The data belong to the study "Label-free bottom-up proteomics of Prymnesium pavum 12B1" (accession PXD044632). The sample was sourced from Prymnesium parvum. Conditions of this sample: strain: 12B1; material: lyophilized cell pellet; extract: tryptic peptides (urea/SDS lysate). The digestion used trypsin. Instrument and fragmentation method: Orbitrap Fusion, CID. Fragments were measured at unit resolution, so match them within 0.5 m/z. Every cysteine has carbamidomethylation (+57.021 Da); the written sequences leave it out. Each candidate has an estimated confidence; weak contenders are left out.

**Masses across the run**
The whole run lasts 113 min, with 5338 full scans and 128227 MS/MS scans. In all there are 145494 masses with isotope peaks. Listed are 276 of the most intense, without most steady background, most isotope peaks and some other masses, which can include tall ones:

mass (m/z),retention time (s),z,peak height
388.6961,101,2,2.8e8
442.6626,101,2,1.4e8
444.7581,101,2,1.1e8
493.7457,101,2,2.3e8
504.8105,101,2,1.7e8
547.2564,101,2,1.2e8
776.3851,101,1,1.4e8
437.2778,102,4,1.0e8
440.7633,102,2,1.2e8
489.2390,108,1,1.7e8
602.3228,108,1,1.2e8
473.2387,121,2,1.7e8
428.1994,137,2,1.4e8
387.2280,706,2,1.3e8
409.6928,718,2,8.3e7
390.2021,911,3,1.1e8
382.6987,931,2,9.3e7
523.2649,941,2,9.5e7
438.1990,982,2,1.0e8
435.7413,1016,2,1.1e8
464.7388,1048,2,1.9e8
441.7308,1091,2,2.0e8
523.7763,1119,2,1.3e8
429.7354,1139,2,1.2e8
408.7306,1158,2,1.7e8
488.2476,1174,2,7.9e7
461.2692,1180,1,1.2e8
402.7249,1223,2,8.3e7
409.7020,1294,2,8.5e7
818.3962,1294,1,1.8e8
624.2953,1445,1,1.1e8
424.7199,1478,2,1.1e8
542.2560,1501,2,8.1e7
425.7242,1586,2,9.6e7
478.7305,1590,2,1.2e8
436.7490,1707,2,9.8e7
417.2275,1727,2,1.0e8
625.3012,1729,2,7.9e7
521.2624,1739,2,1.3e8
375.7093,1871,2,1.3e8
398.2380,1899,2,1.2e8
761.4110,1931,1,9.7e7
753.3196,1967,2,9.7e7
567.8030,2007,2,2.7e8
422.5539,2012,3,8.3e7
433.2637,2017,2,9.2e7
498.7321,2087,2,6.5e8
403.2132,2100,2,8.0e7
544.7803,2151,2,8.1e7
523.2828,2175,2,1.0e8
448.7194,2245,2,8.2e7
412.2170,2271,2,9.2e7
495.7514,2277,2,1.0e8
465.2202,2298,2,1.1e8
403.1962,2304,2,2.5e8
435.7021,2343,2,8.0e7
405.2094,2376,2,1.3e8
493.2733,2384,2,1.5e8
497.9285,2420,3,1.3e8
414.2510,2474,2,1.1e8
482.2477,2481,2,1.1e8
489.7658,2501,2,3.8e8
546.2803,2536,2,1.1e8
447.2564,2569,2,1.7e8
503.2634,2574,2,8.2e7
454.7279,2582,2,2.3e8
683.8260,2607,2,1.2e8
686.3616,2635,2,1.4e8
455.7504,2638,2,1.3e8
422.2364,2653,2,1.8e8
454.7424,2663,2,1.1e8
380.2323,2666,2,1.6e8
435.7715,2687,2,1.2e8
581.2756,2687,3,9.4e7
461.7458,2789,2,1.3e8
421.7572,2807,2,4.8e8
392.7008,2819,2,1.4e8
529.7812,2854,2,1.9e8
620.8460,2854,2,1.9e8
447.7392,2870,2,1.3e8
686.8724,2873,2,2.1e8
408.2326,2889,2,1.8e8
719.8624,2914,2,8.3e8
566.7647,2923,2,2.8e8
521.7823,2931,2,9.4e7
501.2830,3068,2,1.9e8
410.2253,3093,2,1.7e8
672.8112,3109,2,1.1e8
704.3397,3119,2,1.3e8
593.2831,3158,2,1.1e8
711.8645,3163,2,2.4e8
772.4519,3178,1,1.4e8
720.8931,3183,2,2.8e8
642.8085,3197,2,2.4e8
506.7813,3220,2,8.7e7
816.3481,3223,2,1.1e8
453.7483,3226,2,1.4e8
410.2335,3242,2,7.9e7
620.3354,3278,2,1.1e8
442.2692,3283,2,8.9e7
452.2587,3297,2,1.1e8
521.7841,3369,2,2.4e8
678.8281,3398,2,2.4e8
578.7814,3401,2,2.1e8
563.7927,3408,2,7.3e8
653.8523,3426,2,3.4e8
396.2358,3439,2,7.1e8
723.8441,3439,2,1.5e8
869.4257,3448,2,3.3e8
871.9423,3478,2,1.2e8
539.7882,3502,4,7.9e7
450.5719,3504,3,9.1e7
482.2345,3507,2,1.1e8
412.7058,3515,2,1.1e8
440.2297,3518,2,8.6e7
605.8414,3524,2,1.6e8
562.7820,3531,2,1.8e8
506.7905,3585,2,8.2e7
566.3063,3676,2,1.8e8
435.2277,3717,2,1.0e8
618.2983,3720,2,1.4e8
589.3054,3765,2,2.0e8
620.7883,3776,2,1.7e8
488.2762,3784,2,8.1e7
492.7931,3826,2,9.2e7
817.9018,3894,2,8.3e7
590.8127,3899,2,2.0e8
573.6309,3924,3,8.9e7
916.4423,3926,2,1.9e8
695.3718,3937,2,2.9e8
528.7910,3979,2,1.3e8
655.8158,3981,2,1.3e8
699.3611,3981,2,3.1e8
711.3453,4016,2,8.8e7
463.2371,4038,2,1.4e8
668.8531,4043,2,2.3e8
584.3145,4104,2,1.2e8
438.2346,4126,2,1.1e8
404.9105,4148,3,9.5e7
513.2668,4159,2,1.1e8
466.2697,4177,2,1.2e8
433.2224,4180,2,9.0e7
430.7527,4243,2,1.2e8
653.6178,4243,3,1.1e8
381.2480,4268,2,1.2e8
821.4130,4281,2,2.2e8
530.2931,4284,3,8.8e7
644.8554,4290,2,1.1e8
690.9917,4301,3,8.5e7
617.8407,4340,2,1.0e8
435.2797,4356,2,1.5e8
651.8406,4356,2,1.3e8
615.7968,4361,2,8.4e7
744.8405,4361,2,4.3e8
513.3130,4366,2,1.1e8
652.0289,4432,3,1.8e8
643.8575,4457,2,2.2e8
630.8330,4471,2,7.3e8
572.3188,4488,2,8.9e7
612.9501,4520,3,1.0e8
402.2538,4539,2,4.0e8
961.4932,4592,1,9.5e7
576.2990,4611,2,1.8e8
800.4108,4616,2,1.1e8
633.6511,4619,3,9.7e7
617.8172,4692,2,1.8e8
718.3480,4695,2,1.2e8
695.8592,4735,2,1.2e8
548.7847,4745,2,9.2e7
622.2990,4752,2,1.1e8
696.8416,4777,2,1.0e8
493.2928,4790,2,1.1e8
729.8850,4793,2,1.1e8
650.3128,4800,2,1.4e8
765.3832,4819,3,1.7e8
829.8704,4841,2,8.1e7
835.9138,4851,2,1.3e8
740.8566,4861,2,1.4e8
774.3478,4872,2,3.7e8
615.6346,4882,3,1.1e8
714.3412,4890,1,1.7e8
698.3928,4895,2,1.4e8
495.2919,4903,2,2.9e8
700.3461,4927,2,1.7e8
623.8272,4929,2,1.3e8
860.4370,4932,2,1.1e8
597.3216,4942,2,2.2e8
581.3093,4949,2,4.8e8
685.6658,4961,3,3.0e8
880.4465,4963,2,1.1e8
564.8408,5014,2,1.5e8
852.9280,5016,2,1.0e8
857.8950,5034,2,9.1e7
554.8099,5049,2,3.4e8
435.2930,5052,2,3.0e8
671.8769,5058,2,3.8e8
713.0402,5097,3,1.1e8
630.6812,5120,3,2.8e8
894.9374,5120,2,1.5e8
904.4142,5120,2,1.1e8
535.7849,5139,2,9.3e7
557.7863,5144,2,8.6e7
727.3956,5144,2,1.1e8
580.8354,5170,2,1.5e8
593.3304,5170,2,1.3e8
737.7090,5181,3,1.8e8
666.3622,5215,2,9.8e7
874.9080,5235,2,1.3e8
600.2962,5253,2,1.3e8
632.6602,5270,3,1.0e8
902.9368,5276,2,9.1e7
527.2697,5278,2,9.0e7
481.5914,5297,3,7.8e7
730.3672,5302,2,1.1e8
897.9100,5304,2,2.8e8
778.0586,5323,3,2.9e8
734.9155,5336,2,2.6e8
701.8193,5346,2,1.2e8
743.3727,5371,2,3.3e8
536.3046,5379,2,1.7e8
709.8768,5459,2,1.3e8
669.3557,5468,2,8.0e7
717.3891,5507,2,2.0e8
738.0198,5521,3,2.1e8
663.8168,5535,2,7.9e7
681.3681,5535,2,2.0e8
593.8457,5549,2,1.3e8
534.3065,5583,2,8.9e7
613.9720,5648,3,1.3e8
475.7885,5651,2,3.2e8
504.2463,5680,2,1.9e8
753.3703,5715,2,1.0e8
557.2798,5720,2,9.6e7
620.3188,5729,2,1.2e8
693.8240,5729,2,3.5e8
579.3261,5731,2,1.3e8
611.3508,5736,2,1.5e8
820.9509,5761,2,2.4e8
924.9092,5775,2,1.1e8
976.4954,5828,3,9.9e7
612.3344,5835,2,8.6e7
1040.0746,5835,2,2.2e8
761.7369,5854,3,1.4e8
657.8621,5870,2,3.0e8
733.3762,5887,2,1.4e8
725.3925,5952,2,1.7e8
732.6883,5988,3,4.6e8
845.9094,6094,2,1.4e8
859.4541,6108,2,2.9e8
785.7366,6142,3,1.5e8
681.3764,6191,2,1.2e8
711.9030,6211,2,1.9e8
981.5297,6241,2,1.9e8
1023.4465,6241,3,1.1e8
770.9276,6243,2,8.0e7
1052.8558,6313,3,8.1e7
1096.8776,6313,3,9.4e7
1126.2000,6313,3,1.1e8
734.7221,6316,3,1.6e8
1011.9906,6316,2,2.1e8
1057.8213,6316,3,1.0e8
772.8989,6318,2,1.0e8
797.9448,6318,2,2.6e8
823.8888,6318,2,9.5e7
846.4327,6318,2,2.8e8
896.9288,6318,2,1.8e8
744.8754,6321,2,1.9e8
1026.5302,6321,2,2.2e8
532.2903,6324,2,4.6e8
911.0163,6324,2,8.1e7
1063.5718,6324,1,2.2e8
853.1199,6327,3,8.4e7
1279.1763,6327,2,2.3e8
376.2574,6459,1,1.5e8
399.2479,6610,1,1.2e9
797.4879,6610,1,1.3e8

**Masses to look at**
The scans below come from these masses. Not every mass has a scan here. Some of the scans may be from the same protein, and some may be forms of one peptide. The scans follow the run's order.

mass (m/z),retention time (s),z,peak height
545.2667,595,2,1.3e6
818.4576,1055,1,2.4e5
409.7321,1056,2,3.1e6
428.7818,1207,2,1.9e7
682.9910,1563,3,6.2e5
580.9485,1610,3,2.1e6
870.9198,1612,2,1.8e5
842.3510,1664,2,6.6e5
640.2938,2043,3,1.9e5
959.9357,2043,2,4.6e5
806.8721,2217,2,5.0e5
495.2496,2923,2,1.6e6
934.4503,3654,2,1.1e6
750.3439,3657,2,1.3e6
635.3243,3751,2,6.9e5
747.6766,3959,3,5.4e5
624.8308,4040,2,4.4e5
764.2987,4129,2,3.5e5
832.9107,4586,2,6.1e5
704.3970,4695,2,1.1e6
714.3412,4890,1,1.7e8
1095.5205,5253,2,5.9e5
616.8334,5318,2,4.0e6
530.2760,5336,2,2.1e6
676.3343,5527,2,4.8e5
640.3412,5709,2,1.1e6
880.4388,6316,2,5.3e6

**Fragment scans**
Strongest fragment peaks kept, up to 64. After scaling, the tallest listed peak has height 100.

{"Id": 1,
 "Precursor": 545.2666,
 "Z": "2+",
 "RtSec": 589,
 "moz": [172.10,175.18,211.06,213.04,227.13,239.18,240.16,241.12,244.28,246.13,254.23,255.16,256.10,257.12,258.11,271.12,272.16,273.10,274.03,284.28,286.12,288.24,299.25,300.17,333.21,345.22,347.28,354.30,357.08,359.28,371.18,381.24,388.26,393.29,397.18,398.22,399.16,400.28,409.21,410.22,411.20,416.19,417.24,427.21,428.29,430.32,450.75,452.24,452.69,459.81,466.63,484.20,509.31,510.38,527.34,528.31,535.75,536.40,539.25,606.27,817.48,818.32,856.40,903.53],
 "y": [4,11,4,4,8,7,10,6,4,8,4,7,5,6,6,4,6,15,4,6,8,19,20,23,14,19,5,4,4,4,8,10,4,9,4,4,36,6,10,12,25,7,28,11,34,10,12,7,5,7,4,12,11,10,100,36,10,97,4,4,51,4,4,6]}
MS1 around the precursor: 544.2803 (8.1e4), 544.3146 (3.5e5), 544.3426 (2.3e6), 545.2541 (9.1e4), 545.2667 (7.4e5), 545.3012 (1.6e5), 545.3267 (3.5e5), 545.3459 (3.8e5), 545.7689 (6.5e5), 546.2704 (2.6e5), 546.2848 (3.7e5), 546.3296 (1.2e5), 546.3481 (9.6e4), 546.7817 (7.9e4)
What each peak is: 172.10 b2, 255.16 b3-H2O, 273.10 b3, 397.18 y3, 409.21 y7(2+), 452.24 b5-NH3, 484.20 y4, 536.40 precursor-H2O(2+), 606.27 b6, 817.48 y7, 818.32 y7 isotope, 856.40 b8
Proposed sequence: GNTPVHSYSK, probability 0.98

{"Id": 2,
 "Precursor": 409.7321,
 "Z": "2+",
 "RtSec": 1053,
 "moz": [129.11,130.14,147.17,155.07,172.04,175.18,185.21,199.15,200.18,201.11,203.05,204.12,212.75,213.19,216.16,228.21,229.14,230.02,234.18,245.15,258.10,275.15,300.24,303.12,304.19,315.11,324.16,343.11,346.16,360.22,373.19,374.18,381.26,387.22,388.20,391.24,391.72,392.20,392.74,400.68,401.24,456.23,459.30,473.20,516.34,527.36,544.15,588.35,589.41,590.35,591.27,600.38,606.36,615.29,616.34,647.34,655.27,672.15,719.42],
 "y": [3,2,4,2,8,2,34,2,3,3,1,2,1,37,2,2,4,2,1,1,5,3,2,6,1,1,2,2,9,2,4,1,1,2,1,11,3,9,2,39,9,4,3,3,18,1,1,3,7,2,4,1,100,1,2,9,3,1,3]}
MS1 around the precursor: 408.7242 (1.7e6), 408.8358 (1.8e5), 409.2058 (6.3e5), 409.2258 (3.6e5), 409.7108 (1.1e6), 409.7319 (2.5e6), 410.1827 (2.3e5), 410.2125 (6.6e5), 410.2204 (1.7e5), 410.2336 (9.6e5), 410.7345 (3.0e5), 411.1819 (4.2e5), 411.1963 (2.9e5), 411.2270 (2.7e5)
What each peak is: 129.11 y1-H2O, 147.17 y1, 185.21 a2, 213.19 b2, 303.12 y3, 400.68 precursor-H2O(2+), 516.34 b5, 588.35 y6-H2O, 589.41 y6-NH3, 590.35 y6-NH3 isotope, 606.36 y6, 719.42 y7
Proposed sequence: VISSEVGK, probability 0.99

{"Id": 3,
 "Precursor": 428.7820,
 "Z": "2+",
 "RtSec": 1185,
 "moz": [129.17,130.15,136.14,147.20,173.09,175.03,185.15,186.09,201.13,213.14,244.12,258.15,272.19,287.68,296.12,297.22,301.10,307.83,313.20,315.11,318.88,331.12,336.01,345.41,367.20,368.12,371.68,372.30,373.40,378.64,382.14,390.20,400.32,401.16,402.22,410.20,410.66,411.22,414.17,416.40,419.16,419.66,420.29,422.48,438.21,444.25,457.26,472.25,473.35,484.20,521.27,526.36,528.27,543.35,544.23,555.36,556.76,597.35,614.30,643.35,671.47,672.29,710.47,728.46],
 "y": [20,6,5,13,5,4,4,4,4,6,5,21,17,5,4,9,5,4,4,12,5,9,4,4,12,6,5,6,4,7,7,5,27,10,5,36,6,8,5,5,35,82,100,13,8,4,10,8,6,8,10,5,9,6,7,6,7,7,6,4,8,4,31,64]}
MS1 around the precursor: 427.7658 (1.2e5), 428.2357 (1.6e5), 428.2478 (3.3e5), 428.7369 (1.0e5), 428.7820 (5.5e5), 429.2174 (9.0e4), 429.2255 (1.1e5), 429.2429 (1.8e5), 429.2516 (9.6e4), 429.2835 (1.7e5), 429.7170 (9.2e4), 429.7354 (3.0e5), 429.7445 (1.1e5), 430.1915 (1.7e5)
What each peak is: 129.17 y1-H2O, 147.20 y1, 186.09 b2, 272.19 y5(2+), 296.12 b3-H2O, 297.22 b3-NH3, 313.20 y3-H2O, 331.12 y3, 419.66 precursor-H2O(2+), 444.25 y4, 543.35 y5, 597.35 b6, 671.47 y6, 672.29 y6 isotope, 710.47 b7, 728.46 y7
Proposed sequence: KGQVIALK, probability 0.99

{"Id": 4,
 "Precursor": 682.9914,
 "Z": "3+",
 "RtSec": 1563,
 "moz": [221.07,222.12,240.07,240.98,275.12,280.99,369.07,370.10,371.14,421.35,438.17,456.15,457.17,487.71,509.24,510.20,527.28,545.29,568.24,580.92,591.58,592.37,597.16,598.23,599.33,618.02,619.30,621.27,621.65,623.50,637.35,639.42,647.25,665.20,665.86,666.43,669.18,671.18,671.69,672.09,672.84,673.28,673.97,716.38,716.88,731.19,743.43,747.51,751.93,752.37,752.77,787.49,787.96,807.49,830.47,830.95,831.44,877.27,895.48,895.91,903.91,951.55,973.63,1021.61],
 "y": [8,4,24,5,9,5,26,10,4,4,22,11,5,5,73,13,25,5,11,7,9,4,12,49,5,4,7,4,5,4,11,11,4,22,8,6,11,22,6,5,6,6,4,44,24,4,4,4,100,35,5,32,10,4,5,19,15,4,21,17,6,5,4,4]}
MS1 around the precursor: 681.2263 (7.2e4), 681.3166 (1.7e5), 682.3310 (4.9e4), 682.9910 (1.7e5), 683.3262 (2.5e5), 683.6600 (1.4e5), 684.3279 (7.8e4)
What each peak is: 240.07 b2-H2O, 275.12 y2, 369.07 b3-H2O, 456.15 b4-H2O, 527.28 b5-H2O, 545.29 b5, 598.23 b6-H2O, 637.35 y12(2+), 669.18 b7-H2O, 716.38 y14(2+), 751.93 y15(2+), 787.49 y16(2+), 830.95 y17(2+), 895.48 y18(2+), 973.63 y9
Proposed sequence: EQESAAASNSVNVNANADKK, probability 0.90

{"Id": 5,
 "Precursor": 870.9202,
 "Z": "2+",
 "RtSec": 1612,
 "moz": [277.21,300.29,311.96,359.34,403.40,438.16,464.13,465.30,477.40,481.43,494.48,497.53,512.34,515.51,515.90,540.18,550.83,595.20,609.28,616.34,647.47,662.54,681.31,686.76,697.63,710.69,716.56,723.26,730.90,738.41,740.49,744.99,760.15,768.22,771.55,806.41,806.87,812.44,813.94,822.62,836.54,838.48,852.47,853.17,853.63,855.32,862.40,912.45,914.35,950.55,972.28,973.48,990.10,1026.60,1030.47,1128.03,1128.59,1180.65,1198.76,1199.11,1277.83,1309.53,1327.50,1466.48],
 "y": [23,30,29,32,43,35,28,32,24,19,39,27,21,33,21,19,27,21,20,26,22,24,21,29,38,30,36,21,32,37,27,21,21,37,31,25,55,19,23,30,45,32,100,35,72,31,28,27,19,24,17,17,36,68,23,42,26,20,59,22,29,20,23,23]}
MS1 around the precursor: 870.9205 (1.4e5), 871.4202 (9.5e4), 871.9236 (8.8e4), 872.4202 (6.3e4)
What each peak is: 438.16 y3, 681.31 y5, 768.22 y6, 855.32 y7, 912.45 y8, 1026.60 y10, 1180.65 y12-H2O, 1198.76 y12, 1309.53 y13-H2O, 1327.50 y13, 1466.48 b16
Proposed sequence: VGVSAEATGGGSSNEYKK, probability 0.99

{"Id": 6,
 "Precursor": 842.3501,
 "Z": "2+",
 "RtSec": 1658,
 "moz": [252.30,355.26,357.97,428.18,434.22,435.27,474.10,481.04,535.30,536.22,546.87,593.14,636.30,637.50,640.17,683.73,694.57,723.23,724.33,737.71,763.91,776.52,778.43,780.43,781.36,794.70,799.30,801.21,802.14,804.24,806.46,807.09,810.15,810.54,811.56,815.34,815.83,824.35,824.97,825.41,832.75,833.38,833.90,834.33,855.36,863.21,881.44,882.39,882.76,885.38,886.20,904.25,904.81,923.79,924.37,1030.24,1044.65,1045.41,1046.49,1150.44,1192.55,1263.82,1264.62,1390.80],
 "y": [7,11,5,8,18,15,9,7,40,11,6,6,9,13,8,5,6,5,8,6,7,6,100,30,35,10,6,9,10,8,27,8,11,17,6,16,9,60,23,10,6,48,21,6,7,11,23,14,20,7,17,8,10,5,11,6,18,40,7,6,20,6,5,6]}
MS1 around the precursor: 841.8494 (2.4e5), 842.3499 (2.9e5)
What each peak is: no ion series assigned
Proposed sequence: unknown

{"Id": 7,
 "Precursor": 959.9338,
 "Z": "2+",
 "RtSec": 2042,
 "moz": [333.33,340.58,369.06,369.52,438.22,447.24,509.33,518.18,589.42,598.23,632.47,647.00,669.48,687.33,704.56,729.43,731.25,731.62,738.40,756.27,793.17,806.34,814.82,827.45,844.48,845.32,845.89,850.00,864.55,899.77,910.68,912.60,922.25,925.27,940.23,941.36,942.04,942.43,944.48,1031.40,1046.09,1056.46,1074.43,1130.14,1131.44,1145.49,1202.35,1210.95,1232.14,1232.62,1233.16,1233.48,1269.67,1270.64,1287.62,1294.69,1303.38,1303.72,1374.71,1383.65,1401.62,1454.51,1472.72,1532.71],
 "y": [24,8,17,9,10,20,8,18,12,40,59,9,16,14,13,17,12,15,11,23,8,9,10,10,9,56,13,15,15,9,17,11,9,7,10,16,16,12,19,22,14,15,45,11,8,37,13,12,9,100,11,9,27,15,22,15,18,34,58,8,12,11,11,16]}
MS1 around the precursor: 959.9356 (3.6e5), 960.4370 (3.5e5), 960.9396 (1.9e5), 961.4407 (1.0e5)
What each peak is: 333.33 y3, 369.06 b3-H2O, 447.24 y4, 518.18 y5, 598.23 b6-H2O, 632.47 y6, 669.48 b7-H2O, 687.33 b7, 731.25 y7, 756.27 b8-H2O, 827.45 y8-H2O, 845.32 y8, 944.48 y9, 1031.40 y10, 1056.46 b11-H2O, 1074.43 b11, 1145.49 y11, 1232.62 y12, 1269.67 b13-H2O, 1270.64 b13-H2O isotope, 1287.62 b13, 1303.72 y13, 1374.71 y14, 1383.65 b14-H2O, 1401.62 b14, 1454.51 b15-H2O, 1472.72 b15, 1532.71 y16
Proposed sequence: EQESAAASNSVNVNANADK, probability 0.99

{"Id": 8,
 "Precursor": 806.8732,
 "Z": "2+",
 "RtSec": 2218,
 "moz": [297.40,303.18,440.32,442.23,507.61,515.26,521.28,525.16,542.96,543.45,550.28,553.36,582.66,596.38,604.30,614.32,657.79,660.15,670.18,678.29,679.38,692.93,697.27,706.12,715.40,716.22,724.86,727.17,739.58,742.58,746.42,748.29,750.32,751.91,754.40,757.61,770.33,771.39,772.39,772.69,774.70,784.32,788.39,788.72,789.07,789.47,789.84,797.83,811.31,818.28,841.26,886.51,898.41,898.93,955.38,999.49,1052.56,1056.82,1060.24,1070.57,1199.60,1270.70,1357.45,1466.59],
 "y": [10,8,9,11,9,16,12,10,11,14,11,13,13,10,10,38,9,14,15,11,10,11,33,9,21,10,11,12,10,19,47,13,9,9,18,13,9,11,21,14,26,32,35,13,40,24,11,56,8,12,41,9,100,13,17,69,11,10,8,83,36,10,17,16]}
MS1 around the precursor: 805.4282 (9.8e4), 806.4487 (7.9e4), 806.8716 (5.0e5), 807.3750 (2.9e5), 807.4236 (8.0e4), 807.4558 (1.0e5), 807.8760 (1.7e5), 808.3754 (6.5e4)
Compared with scan 5, the neutral mass is about 128.09 Da lighter. The peaks in common include scan 5's b16. Shifted by that mass: that scan's y5 to 553.36 (y4 here), y7 to 727.17 (y6 here), y8 to 784.32 (y7 here), y10 to 898.41 (y9 here), y12 to 1070.57 (y11 here).
What each peak is: 515.26 a6, 525.16 b6-H2O, 543.45 b6, 553.36 y4, 596.38 b7-H2O, 614.32 b7, 697.27 b8-H2O, 715.40 b8, 716.22 b8 isotope, 727.17 y6, 754.40 b9-H2O, 757.61 y16(2+), 772.39 b9, 784.32 y7, 797.83 precursor-H2O(2+), 811.31 b10-H2O, 841.26 y8, 886.51 b11, 898.41 y9, 955.38 b12-H2O, 999.49 y10, 1052.56 y11-H2O, 1070.57 y11, 1199.60 y12, 1270.70 y13, 1357.45 y14, 1466.59 b16
Proposed sequence: VGVSAEATGGGSSNEYK, probability 0.99

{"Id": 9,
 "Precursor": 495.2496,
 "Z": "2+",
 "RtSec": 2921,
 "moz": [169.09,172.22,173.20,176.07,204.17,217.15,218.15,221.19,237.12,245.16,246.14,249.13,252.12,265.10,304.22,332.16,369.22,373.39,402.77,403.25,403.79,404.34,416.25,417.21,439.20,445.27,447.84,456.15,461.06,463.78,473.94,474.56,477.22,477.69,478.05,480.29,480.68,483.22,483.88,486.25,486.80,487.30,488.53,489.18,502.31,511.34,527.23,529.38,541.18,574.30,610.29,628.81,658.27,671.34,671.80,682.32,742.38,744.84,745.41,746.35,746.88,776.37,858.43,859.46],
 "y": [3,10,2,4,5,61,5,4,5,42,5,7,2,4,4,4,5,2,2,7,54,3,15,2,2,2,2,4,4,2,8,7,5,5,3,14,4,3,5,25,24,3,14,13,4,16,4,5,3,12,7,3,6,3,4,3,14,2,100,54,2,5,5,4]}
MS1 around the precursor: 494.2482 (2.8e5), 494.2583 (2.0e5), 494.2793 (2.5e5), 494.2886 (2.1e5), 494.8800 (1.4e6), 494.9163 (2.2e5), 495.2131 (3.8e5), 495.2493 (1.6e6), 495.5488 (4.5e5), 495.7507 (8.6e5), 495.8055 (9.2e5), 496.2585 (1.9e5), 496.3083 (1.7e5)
What each peak is: 204.17 y2, 217.15 a2, 245.16 b2, 304.22 a3, 332.16 b3, 416.25 y4, 417.21 y4 isotope, 486.25 precursor-H2O(2+), 511.34 y5-H2O, 529.38 y5, 574.30 b5, 658.27 y6, 671.34 b6, 745.41 y7, 746.35 y7 isotope, 858.43 y8
Proposed sequence: MISELPDGK, probability 0.99

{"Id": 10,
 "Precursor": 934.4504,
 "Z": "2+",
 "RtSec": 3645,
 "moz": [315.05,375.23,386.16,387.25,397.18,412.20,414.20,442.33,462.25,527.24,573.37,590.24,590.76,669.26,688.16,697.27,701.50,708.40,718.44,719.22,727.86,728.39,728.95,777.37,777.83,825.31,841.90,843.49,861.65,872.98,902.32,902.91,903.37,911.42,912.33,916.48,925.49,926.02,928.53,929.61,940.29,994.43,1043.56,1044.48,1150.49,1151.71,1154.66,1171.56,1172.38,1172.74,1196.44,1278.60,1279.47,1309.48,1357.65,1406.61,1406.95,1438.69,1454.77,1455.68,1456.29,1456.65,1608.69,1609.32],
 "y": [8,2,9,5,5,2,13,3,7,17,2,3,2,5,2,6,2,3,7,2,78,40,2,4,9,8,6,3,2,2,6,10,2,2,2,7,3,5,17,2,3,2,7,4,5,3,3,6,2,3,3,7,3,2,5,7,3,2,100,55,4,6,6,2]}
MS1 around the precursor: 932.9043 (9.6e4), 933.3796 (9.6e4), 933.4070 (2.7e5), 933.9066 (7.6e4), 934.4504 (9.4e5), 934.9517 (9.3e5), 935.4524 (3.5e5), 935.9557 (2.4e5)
What each peak is: 315.05 b3, 375.23 y3, 386.16 a4, 397.18 b4-NH3, 414.20 b4, 462.25 y4, 573.37 y5-NH3, 590.24 y5, 669.26 a7, 697.27 b7, 718.44 y6, 727.86 y13(2+), 777.83 y14(2+), 825.31 b8, 841.90 y15(2+), 911.42 y8-NH3, 925.49 precursor-H2O(2+), 928.53 y8, 929.61 y8 isotope, 940.29 b9, 1043.56 y9, 1044.48 y9 isotope, 1150.49 b11, 1154.66 y10-NH3, 1171.56 y10, 1172.38 y10 isotope, 1278.60 b12, 1279.47 b12 isotope, 1357.65 y12, 1406.61 b13, 1454.77 y13, 1455.68 y13 isotope, 1608.69 b15
Proposed sequence: GQEVPGEQDPIQQSDIK, probability 0.99

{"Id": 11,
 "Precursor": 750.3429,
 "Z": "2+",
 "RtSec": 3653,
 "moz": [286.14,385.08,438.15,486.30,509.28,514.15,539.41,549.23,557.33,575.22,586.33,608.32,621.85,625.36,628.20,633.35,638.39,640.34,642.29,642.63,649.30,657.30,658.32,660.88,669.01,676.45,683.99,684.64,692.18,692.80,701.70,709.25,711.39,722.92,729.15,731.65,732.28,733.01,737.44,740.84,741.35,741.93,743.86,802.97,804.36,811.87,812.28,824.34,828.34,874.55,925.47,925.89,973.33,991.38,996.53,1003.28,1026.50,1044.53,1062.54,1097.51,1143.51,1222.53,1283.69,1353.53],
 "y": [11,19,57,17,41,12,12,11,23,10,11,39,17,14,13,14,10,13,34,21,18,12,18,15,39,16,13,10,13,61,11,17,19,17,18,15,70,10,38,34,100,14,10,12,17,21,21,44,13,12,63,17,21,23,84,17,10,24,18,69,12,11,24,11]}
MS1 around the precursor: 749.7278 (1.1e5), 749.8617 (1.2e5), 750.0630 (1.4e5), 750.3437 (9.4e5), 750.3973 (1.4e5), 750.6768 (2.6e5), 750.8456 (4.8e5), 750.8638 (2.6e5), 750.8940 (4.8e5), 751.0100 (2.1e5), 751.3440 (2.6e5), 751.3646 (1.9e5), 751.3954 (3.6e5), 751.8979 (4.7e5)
What each peak is: 286.14 b3-H2O, 438.15 y3, 486.30 b5-H2O, 509.28 y4, 549.23 y10(2+), 557.33 b6-H2O, 575.22 b6, 608.32 y5, 649.30 y12(2+), 658.32 b7-H2O, 676.45 b7, 737.44 y6, 741.35 precursor-H2O(2+), 824.34 y7, 925.47 y8, 991.38 b10, 996.53 y9, 1044.53 b11-H2O, 1062.54 b11, 1097.51 y10, 1222.53 b12, 1353.53 b13
Proposed sequence: MATVTATSEVACMK, probability 0.99

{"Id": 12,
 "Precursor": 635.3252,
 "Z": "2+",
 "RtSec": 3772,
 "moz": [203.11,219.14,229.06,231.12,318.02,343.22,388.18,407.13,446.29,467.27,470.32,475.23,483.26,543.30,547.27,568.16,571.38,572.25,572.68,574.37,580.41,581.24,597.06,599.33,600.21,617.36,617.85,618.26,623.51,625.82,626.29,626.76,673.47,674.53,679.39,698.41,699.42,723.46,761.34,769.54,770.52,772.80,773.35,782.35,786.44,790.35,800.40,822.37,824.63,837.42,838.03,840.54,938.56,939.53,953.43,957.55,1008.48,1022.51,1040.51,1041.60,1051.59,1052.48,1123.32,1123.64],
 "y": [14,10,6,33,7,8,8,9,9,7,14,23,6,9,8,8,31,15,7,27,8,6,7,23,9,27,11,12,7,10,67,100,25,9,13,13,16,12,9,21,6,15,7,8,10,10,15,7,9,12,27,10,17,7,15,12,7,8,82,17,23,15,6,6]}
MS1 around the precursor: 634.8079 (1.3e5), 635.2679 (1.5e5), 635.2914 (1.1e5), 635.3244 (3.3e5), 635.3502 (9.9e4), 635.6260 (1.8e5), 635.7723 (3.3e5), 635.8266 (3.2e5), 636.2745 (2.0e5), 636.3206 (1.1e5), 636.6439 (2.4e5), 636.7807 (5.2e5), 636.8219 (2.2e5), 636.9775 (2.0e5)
What each peak is: 219.14 b2, 407.13 y3, 446.29 b4, 547.27 b5, 617.36 b6-NH3, 626.76 precursor-H2O(2+), 723.46 y6, 824.63 y7, 938.56 y8, 939.53 y8 isotope, 1051.59 y9, 1052.48 y9 isotope, 1123.32 b10
Proposed sequence: AM[Oxidation]LNTSTQFLK, probability 0.99

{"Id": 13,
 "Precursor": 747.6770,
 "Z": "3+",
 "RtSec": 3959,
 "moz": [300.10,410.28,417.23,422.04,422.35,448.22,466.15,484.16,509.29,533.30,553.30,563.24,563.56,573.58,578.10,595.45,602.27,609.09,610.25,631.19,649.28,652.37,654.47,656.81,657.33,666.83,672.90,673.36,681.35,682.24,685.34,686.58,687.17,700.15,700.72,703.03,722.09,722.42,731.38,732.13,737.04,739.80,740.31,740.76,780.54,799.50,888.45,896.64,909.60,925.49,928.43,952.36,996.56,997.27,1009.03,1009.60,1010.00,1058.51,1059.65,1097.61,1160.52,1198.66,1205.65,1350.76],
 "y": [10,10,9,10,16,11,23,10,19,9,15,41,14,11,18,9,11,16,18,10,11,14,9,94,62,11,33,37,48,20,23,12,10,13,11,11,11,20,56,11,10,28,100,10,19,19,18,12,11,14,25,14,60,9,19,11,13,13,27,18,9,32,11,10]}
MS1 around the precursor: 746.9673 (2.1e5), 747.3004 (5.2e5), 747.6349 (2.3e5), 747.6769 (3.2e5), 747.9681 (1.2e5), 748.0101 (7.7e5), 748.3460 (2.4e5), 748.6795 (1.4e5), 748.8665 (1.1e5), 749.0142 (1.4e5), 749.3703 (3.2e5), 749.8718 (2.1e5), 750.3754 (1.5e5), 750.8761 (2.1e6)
What each peak is: no ion series assigned
Proposed sequence: no peptide assigned

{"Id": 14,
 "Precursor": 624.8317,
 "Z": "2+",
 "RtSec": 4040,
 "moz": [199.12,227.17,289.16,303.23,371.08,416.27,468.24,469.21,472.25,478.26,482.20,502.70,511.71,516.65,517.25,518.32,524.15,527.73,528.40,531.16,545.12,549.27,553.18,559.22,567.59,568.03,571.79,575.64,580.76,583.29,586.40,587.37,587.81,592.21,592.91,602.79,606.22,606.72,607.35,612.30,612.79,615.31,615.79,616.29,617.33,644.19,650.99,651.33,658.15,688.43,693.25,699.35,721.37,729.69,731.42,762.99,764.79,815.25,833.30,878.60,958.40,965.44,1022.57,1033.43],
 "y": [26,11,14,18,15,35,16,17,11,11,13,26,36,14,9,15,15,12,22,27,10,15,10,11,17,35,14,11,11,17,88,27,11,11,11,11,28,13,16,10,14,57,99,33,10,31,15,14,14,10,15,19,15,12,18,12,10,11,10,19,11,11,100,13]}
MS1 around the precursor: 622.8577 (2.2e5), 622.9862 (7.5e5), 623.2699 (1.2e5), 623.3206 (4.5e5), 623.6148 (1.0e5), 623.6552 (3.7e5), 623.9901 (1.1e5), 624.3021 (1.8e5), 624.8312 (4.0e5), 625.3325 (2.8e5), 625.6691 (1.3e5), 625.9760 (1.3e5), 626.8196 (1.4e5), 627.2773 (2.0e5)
What each peak is: 199.12 a2, 227.17 b2, 303.23 y2, 371.08 b4, 416.27 y3, 511.71 y9(2+), 518.32 b5, 615.79 precursor-H2O(2+), 644.19 y5, 731.42 y6, 833.30 b8, 878.60 y7, 965.44 y8, 1022.57 y9
Proposed sequence: LLGSM[Oxidation]SDILQR, probability 0.99

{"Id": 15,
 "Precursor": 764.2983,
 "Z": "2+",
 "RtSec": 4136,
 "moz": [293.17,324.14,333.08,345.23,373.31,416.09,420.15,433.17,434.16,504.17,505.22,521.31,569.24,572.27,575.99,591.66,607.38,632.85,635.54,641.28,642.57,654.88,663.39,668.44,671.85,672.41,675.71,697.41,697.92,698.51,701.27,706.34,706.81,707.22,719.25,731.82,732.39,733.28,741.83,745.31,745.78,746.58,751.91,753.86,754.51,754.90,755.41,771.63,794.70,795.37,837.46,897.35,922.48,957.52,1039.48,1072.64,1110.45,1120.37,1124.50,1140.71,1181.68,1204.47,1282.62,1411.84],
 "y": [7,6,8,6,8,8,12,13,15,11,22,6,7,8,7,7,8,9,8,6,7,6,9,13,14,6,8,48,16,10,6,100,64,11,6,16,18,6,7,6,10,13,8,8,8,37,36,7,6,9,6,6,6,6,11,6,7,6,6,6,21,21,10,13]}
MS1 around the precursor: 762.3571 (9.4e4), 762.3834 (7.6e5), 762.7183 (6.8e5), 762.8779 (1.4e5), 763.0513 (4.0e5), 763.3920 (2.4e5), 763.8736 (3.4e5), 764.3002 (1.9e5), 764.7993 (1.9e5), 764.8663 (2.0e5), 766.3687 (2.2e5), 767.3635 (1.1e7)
What each peak is: 324.14 b2, 333.08 y3, 416.09 y4-H2O, 434.16 y4, 504.17 y5-NH3, 521.31 y5, 668.44 y6, 745.31 b5, 754.90 precursor-H2O(2+), 897.35 y8, 1204.47 y10
Proposed sequence: YCCFNDFSTTGR, probability 0.90

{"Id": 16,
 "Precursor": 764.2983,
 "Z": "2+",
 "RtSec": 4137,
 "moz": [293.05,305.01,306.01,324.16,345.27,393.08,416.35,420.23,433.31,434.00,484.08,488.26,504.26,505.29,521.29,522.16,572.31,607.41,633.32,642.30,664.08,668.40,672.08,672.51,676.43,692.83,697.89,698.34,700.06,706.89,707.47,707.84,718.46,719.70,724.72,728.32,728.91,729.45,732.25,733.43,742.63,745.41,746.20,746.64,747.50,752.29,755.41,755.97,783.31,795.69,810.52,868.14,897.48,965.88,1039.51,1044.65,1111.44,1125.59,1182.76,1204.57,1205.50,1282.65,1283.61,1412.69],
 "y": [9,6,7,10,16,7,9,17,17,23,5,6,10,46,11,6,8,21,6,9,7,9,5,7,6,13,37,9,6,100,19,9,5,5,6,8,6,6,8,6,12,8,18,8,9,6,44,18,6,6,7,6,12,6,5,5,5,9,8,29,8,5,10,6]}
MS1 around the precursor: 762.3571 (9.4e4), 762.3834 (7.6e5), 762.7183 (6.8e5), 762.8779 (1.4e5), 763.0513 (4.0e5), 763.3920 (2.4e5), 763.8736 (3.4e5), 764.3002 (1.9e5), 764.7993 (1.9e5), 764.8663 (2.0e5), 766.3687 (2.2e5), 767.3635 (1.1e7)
The same precursor as scan 15 and at about the same time. Shared peaks include scan 15's b2, b5, y5, y6, y8 and y10.
What each peak is: 306.01 b2-H2O, 324.16 b2, 416.35 y4-H2O, 484.08 b3, 504.26 y5-NH3, 521.29 y5, 668.40 y6, 728.32 b5-NH3, 745.41 b5, 755.41 precursor-H2O(2+), 783.31 y7, 897.48 y8, 1044.65 y9, 1204.57 y10, 1205.50 y10 isotope
Proposed sequence: YCCFNDFSTTGR, probability 0.99

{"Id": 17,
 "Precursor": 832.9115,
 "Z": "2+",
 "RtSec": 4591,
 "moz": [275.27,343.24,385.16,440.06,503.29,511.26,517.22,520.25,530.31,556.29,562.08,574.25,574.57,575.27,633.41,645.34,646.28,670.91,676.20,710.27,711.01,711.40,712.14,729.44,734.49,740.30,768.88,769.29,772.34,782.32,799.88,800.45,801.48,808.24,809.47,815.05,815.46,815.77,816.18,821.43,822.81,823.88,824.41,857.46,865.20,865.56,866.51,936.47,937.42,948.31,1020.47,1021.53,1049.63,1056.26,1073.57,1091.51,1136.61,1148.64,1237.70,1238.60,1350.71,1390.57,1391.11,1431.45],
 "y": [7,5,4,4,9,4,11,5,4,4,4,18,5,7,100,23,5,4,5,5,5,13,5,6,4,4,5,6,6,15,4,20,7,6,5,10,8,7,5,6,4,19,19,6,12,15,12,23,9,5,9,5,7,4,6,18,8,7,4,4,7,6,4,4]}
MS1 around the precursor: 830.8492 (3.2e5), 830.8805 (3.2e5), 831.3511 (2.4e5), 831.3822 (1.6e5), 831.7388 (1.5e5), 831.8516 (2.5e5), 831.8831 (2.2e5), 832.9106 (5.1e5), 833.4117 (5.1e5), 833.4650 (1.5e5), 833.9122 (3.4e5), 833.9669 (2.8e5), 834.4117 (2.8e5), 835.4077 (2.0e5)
What each peak is: 275.27 y3, 511.26 b5-H2O, 517.22 y6, 556.29 y7-H2O, 574.25 y7, 645.34 y8, 646.28 y8 isotope, 711.40 b7-H2O, 729.44 b7, 772.34 a8, 782.32 b8-H2O, 800.45 b8, 801.48 b8 isotope, 823.88 precursor-H2O(2+), 857.46 b9, 865.56 y10, 936.47 y11, 937.42 y11 isotope, 1020.47 b10, 1021.53 b10 isotope, 1049.63 y12, 1073.57 b11-H2O, 1091.51 b11, 1136.61 y13, 1148.64 b12, 1237.70 y14, 1350.71 y15, 1390.57 b15
Proposed sequence: DAQLTSLAGYAGGNAGAK, probability 0.99

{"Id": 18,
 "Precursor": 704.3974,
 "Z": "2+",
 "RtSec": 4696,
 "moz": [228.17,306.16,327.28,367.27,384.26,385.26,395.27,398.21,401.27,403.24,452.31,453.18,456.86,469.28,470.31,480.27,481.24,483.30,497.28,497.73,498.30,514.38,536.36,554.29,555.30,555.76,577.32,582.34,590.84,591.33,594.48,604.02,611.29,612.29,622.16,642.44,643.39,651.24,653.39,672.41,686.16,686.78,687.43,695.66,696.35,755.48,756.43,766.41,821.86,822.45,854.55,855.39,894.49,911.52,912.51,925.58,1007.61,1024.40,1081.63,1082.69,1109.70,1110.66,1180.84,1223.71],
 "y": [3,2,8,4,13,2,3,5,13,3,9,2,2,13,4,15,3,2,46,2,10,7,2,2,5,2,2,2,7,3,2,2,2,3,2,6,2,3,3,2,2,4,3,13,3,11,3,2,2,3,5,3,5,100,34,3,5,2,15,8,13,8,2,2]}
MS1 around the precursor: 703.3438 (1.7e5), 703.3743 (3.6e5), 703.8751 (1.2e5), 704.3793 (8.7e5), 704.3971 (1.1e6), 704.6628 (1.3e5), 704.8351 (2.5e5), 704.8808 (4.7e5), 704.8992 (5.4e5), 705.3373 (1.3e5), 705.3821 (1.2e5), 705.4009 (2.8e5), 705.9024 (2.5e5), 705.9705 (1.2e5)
What each peak is: 228.17 b2, 327.28 b3, 367.27 b4-NH3, 384.26 b4, 385.26 b4 isotope, 469.28 a5, 480.27 b5-NH3, 481.24 b5-NH3 isotope, 497.28 b5, 577.32 b6-NH3, 590.84 y13(2+), 611.29 y6-H2O, 612.29 y6-NH3, 695.66 precursor-H2O(2+), 894.49 y10-NH3, 911.52 y10, 912.51 y10 isotope, 1007.61 y11-NH3, 1081.63 y12, 1082.69 y12 isotope
Proposed sequence: NLVGIPGGANSPLAK, probability 0.90

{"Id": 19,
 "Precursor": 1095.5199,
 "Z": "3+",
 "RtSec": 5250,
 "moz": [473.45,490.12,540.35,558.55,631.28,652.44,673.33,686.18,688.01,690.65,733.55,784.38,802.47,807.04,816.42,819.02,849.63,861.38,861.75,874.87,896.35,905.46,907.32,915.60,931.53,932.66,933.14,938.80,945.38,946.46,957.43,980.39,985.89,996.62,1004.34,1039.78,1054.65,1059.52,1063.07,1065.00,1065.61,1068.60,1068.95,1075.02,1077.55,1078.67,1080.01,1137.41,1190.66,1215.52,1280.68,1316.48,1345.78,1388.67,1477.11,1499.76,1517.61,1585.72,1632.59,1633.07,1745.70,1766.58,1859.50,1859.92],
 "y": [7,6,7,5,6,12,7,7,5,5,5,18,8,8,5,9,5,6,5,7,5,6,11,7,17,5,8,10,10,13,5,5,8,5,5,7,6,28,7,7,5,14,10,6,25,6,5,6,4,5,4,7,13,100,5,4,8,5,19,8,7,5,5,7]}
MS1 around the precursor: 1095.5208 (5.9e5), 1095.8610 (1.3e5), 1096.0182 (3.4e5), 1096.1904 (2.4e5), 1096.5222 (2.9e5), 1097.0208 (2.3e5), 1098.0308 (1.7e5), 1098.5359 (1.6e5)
What each peak is: 861.38 b6, 896.35 y19(2+), 931.53 b27(3+) or y20(2+), 980.39 y21(2+), 1059.52 b8-NH3, 1190.66 b22(2+), 1215.52 y13-NH3, 1632.59 y17-NH3
Proposed sequence: YIRIWEQSFTPAAAAAKM[Oxidation]GAAQ[Deamidated]GPDAAEGCK via the M+1 peak, probability 0.40; or YIRIWEQ[Deamidated]SFTPAAAAAKM[Oxidation]GAAQGPDAAEGCK via the M+1 peak, probability 0.05

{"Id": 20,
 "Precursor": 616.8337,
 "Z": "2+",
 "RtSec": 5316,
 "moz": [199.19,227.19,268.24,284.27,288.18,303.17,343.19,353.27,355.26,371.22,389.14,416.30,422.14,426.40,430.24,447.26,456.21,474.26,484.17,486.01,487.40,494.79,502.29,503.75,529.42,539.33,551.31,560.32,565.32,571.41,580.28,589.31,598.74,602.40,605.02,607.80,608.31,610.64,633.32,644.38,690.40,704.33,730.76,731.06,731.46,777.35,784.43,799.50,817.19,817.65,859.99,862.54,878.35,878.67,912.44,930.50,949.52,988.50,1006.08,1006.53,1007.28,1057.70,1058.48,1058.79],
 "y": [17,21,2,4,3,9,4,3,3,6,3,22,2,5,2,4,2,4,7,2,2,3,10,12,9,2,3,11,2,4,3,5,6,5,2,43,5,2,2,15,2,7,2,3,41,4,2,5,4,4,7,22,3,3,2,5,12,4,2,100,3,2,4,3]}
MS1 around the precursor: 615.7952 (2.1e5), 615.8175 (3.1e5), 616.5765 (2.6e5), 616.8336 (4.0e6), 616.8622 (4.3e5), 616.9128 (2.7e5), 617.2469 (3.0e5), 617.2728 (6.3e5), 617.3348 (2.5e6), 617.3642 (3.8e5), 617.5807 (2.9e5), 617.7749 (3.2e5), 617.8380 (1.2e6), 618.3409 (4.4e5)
Relative to scan 14, this peptide measures about 16.00 Da lighter. The peaks in common include that scan's b2, b4, y2, y3, y5 and y6. Moved by the same mass, divided by the ion's charge: scan 14's b5 to 502.29, y7 to 862.54, y8 to 949.52, y9 to 1006.53, y9(2+) to 503.75.
What each peak is: 199.19 a2, 227.19 b2, 284.27 b3, 303.17 y2, 343.19 a4, 353.27 b4-H2O, 371.22 b4, 416.30 y3, 474.26 a5, 502.29 b5, 503.75 y9(2+), 529.42 y4, 560.32 y10(2+), 571.41 b6-H2O, 589.31 b6, 607.80 precursor-H2O(2+), 644.38 y5, 704.33 b7, 731.46 y6, 799.50 b8-H2O, 862.54 y7, 912.44 b9-H2O, 930.50 b9, 949.52 y8, 988.50 y9-H2O, 1006.53 y9, 1058.48 b10
Proposed sequence: LLGSMSDILQR, probability 0.99

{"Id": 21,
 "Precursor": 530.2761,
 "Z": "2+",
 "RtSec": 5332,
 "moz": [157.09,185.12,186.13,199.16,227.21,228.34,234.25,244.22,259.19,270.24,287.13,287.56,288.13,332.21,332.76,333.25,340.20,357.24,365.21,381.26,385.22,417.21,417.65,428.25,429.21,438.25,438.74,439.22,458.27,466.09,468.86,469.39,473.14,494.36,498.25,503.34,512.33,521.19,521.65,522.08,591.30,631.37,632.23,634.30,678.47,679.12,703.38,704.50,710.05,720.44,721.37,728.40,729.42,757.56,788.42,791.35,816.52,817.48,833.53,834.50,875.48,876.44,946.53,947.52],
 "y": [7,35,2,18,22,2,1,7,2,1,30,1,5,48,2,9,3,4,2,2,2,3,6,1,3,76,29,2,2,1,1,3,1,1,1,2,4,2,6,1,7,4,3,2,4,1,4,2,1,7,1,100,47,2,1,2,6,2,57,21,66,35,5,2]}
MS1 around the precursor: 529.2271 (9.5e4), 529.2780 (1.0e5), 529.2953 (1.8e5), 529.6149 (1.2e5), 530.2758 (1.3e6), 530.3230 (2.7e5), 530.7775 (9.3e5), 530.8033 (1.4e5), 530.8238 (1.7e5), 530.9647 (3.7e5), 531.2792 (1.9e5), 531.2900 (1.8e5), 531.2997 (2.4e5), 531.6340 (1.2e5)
What each peak is: 157.09 a2, 185.12 b2, 332.21 b3, 381.26 y3, 438.25 y7(2+), 631.37 y5, 728.40 y6, 729.42 y6 isotope, 875.48 y7, 876.44 y7 isotope, 946.53 y8, 947.52 y8 isotope
Proposed sequence: LAFPSYFSK, probability 0.99

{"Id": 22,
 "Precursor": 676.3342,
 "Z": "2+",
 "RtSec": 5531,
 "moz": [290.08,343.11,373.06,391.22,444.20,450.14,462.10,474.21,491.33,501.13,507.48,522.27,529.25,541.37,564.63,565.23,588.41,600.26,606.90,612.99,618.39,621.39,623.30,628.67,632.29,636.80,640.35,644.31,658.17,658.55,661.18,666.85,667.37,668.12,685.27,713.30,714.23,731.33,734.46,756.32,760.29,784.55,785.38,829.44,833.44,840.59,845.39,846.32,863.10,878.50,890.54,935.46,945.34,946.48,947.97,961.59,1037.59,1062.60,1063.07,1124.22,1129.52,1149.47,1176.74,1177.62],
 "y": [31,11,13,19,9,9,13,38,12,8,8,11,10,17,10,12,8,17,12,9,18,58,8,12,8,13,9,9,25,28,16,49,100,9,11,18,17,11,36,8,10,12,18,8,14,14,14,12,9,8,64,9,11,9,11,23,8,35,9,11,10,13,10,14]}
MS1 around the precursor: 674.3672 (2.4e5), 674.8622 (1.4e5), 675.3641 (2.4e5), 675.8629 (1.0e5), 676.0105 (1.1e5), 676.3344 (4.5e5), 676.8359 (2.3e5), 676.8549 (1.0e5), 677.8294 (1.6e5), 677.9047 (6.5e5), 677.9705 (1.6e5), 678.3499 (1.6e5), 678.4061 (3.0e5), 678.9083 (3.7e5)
What each peak is: 290.08 b2, 373.06 b3-H2O, 391.22 b3, 444.20 b4-H2O, 462.10 b4, 474.21 y4, 491.33 a5, 501.13 b5-H2O, 600.26 b6-H2O, 618.39 b6, 621.39 y5, 667.37 precursor-H2O(2+), 713.30 b7-H2O, 731.33 b7, 734.46 y6, 833.44 y7, 878.50 b8, 890.54 y8, 961.59 y9, 1062.60 y10, 1177.62 b11
Proposed sequence: CETAGVLFALDR, probability 0.99

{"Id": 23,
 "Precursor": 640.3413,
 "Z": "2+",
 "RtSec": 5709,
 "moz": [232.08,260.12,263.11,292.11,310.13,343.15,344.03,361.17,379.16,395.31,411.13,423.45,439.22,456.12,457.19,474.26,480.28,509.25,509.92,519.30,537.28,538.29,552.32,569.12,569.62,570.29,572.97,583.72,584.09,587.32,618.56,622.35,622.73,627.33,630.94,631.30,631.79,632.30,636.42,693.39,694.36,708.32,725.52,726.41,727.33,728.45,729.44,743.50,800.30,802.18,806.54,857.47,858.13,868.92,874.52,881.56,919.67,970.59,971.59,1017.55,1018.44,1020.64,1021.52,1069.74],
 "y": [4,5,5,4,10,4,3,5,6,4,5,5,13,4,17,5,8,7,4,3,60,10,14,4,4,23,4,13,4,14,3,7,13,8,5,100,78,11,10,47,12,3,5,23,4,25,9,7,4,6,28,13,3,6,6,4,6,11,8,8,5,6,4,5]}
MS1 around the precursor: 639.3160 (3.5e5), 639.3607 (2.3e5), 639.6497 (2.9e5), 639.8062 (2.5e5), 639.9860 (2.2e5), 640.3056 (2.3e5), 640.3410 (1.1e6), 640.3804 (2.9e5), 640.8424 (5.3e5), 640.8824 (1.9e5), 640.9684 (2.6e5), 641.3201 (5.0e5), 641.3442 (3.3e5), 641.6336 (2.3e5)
What each peak is: 260.12 b2, 343.15 b3-H2O, 379.16 y3, 457.19 b4-NH3, 474.26 b4, 480.28 y4, 519.30 y5-H2O, 537.28 y5, 538.29 y5 isotope, 570.29 b5-NH3, 587.32 b5, 627.33 b6-NH3, 631.30 precursor-H2O(2+), 636.42 y6, 693.39 y7, 694.36 y7 isotope, 725.52 b7-H2O, 726.41 b7-NH3, 727.33 b7-NH3 isotope, 743.50 b7, 806.54 y8, 919.67 y9, 1020.64 y10, 1021.52 y10 isotope
Proposed sequence: QMTILGVGTFGR, probability 0.99

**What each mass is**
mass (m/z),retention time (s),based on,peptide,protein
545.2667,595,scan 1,GNTPVHSYSK,cGMP-dependent protein kinase (A0AB34K408)
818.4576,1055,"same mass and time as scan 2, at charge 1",VISSEVGK,Uncharacterized protein (A0AB34IV91)
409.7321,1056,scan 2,VISSEVGK,Uncharacterized protein (A0AB34IV91)
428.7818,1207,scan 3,KGQVIALK,cGMP-dependent protein kinase (A0AB34K408)
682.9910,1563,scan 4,EQESAAASNSVNVNANADKK,Uncharacterized protein (A0AB34IV91)
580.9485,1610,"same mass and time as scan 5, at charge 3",VGVSAEATGGGSSNEYKK,cGMP-dependent protein kinase (A0AB34K408)
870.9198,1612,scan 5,VGVSAEATGGGSSNEYKK,cGMP-dependent protein kinase (A0AB34K408)
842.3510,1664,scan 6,no label,-
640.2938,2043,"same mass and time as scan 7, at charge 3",EQESAAASNSVNVNANADK,Uncharacterized protein (A0AB34IV91)
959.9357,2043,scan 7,EQESAAASNSVNVNANADK,Uncharacterized protein (A0AB34IV91)
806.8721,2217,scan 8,VGVSAEATGGGSSNEYK,cGMP-dependent protein kinase (A0AB34K408)
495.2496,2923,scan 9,MISELPDGK,Transmembrane 9 superfamily member (A0AB34K7Y4)
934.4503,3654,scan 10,GQEVPGEQDPIQQSDIK,cGMP-dependent protein kinase (A0AB34K408)
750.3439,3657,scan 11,MATVTATSEVACMK,cGMP-dependent protein kinase (A0AB34K408)
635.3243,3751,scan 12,AM[Oxidation]LNTSTQFLK,cGMP-dependent protein kinase (A0AB34K408)
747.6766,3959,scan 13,no label,-
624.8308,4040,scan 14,LLGSM[Oxidation]SDILQR,cGMP-dependent protein kinase (A0AB34K408)
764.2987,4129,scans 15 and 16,YCCFNDFSTTGR,WDR5-like beta-propeller domain-containing protein (A0AB34J803)
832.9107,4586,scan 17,DAQLTSLAGYAGGNAGAK,peptide-methionine (S)-S-oxide reductase (A0AB34K5G6)
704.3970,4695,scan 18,NLVGIPGGANSPLAK,peptide-methionine (S)-S-oxide reductase (A0AB34K5G6)
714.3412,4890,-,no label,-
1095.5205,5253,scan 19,YIRIWEQSFTPAAAAAKM[Oxidation]GAAQ[Deamidated]GPDAAEGCK via the M+1 peak (only a guess),"WDR5-like beta-propeller domain-containing protein (A0AB34J803), if the peptide is right"
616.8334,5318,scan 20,LLGSMSDILQR,cGMP-dependent protein kinase (A0AB34K408)
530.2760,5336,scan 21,LAFPSYFSK,cGMP-dependent protein kinase (A0AB34K408)
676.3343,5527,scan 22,CETAGVLFALDR,cGMP-dependent protein kinase (A0AB34K408)
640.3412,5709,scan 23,QMTILGVGTFGR,cGMP-dependent protein kinase (A0AB34K408)
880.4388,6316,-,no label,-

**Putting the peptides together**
- Scans 1, 3, 5, 8, 10, 11, 12, 14, 20, 21, 22 and 23: 11 peptides of cGMP-dependent protein kinase (AB1Y20_009319, A0AB34K408). These scans cover residues 14-30, 58-75, 150-159, 180-191, 204-214, 425-438, 447-457, 481-492, 512-519 and 691-699 of its 788 residues.
- Scans 2, 4 and 7: 3 peptides of Uncharacterized protein (AB1Y20_007970, A0AB34IV91). These scans cover residues 138-145 and 185-204 of its 210 residues.
- Scans 17 and 18: 2 peptides of peptide-methionine (S)-S-oxide reductase (AB1Y20_009770, A0AB34K5G6). These scans cover residues 87-104 and 167-181 of its 273 residues.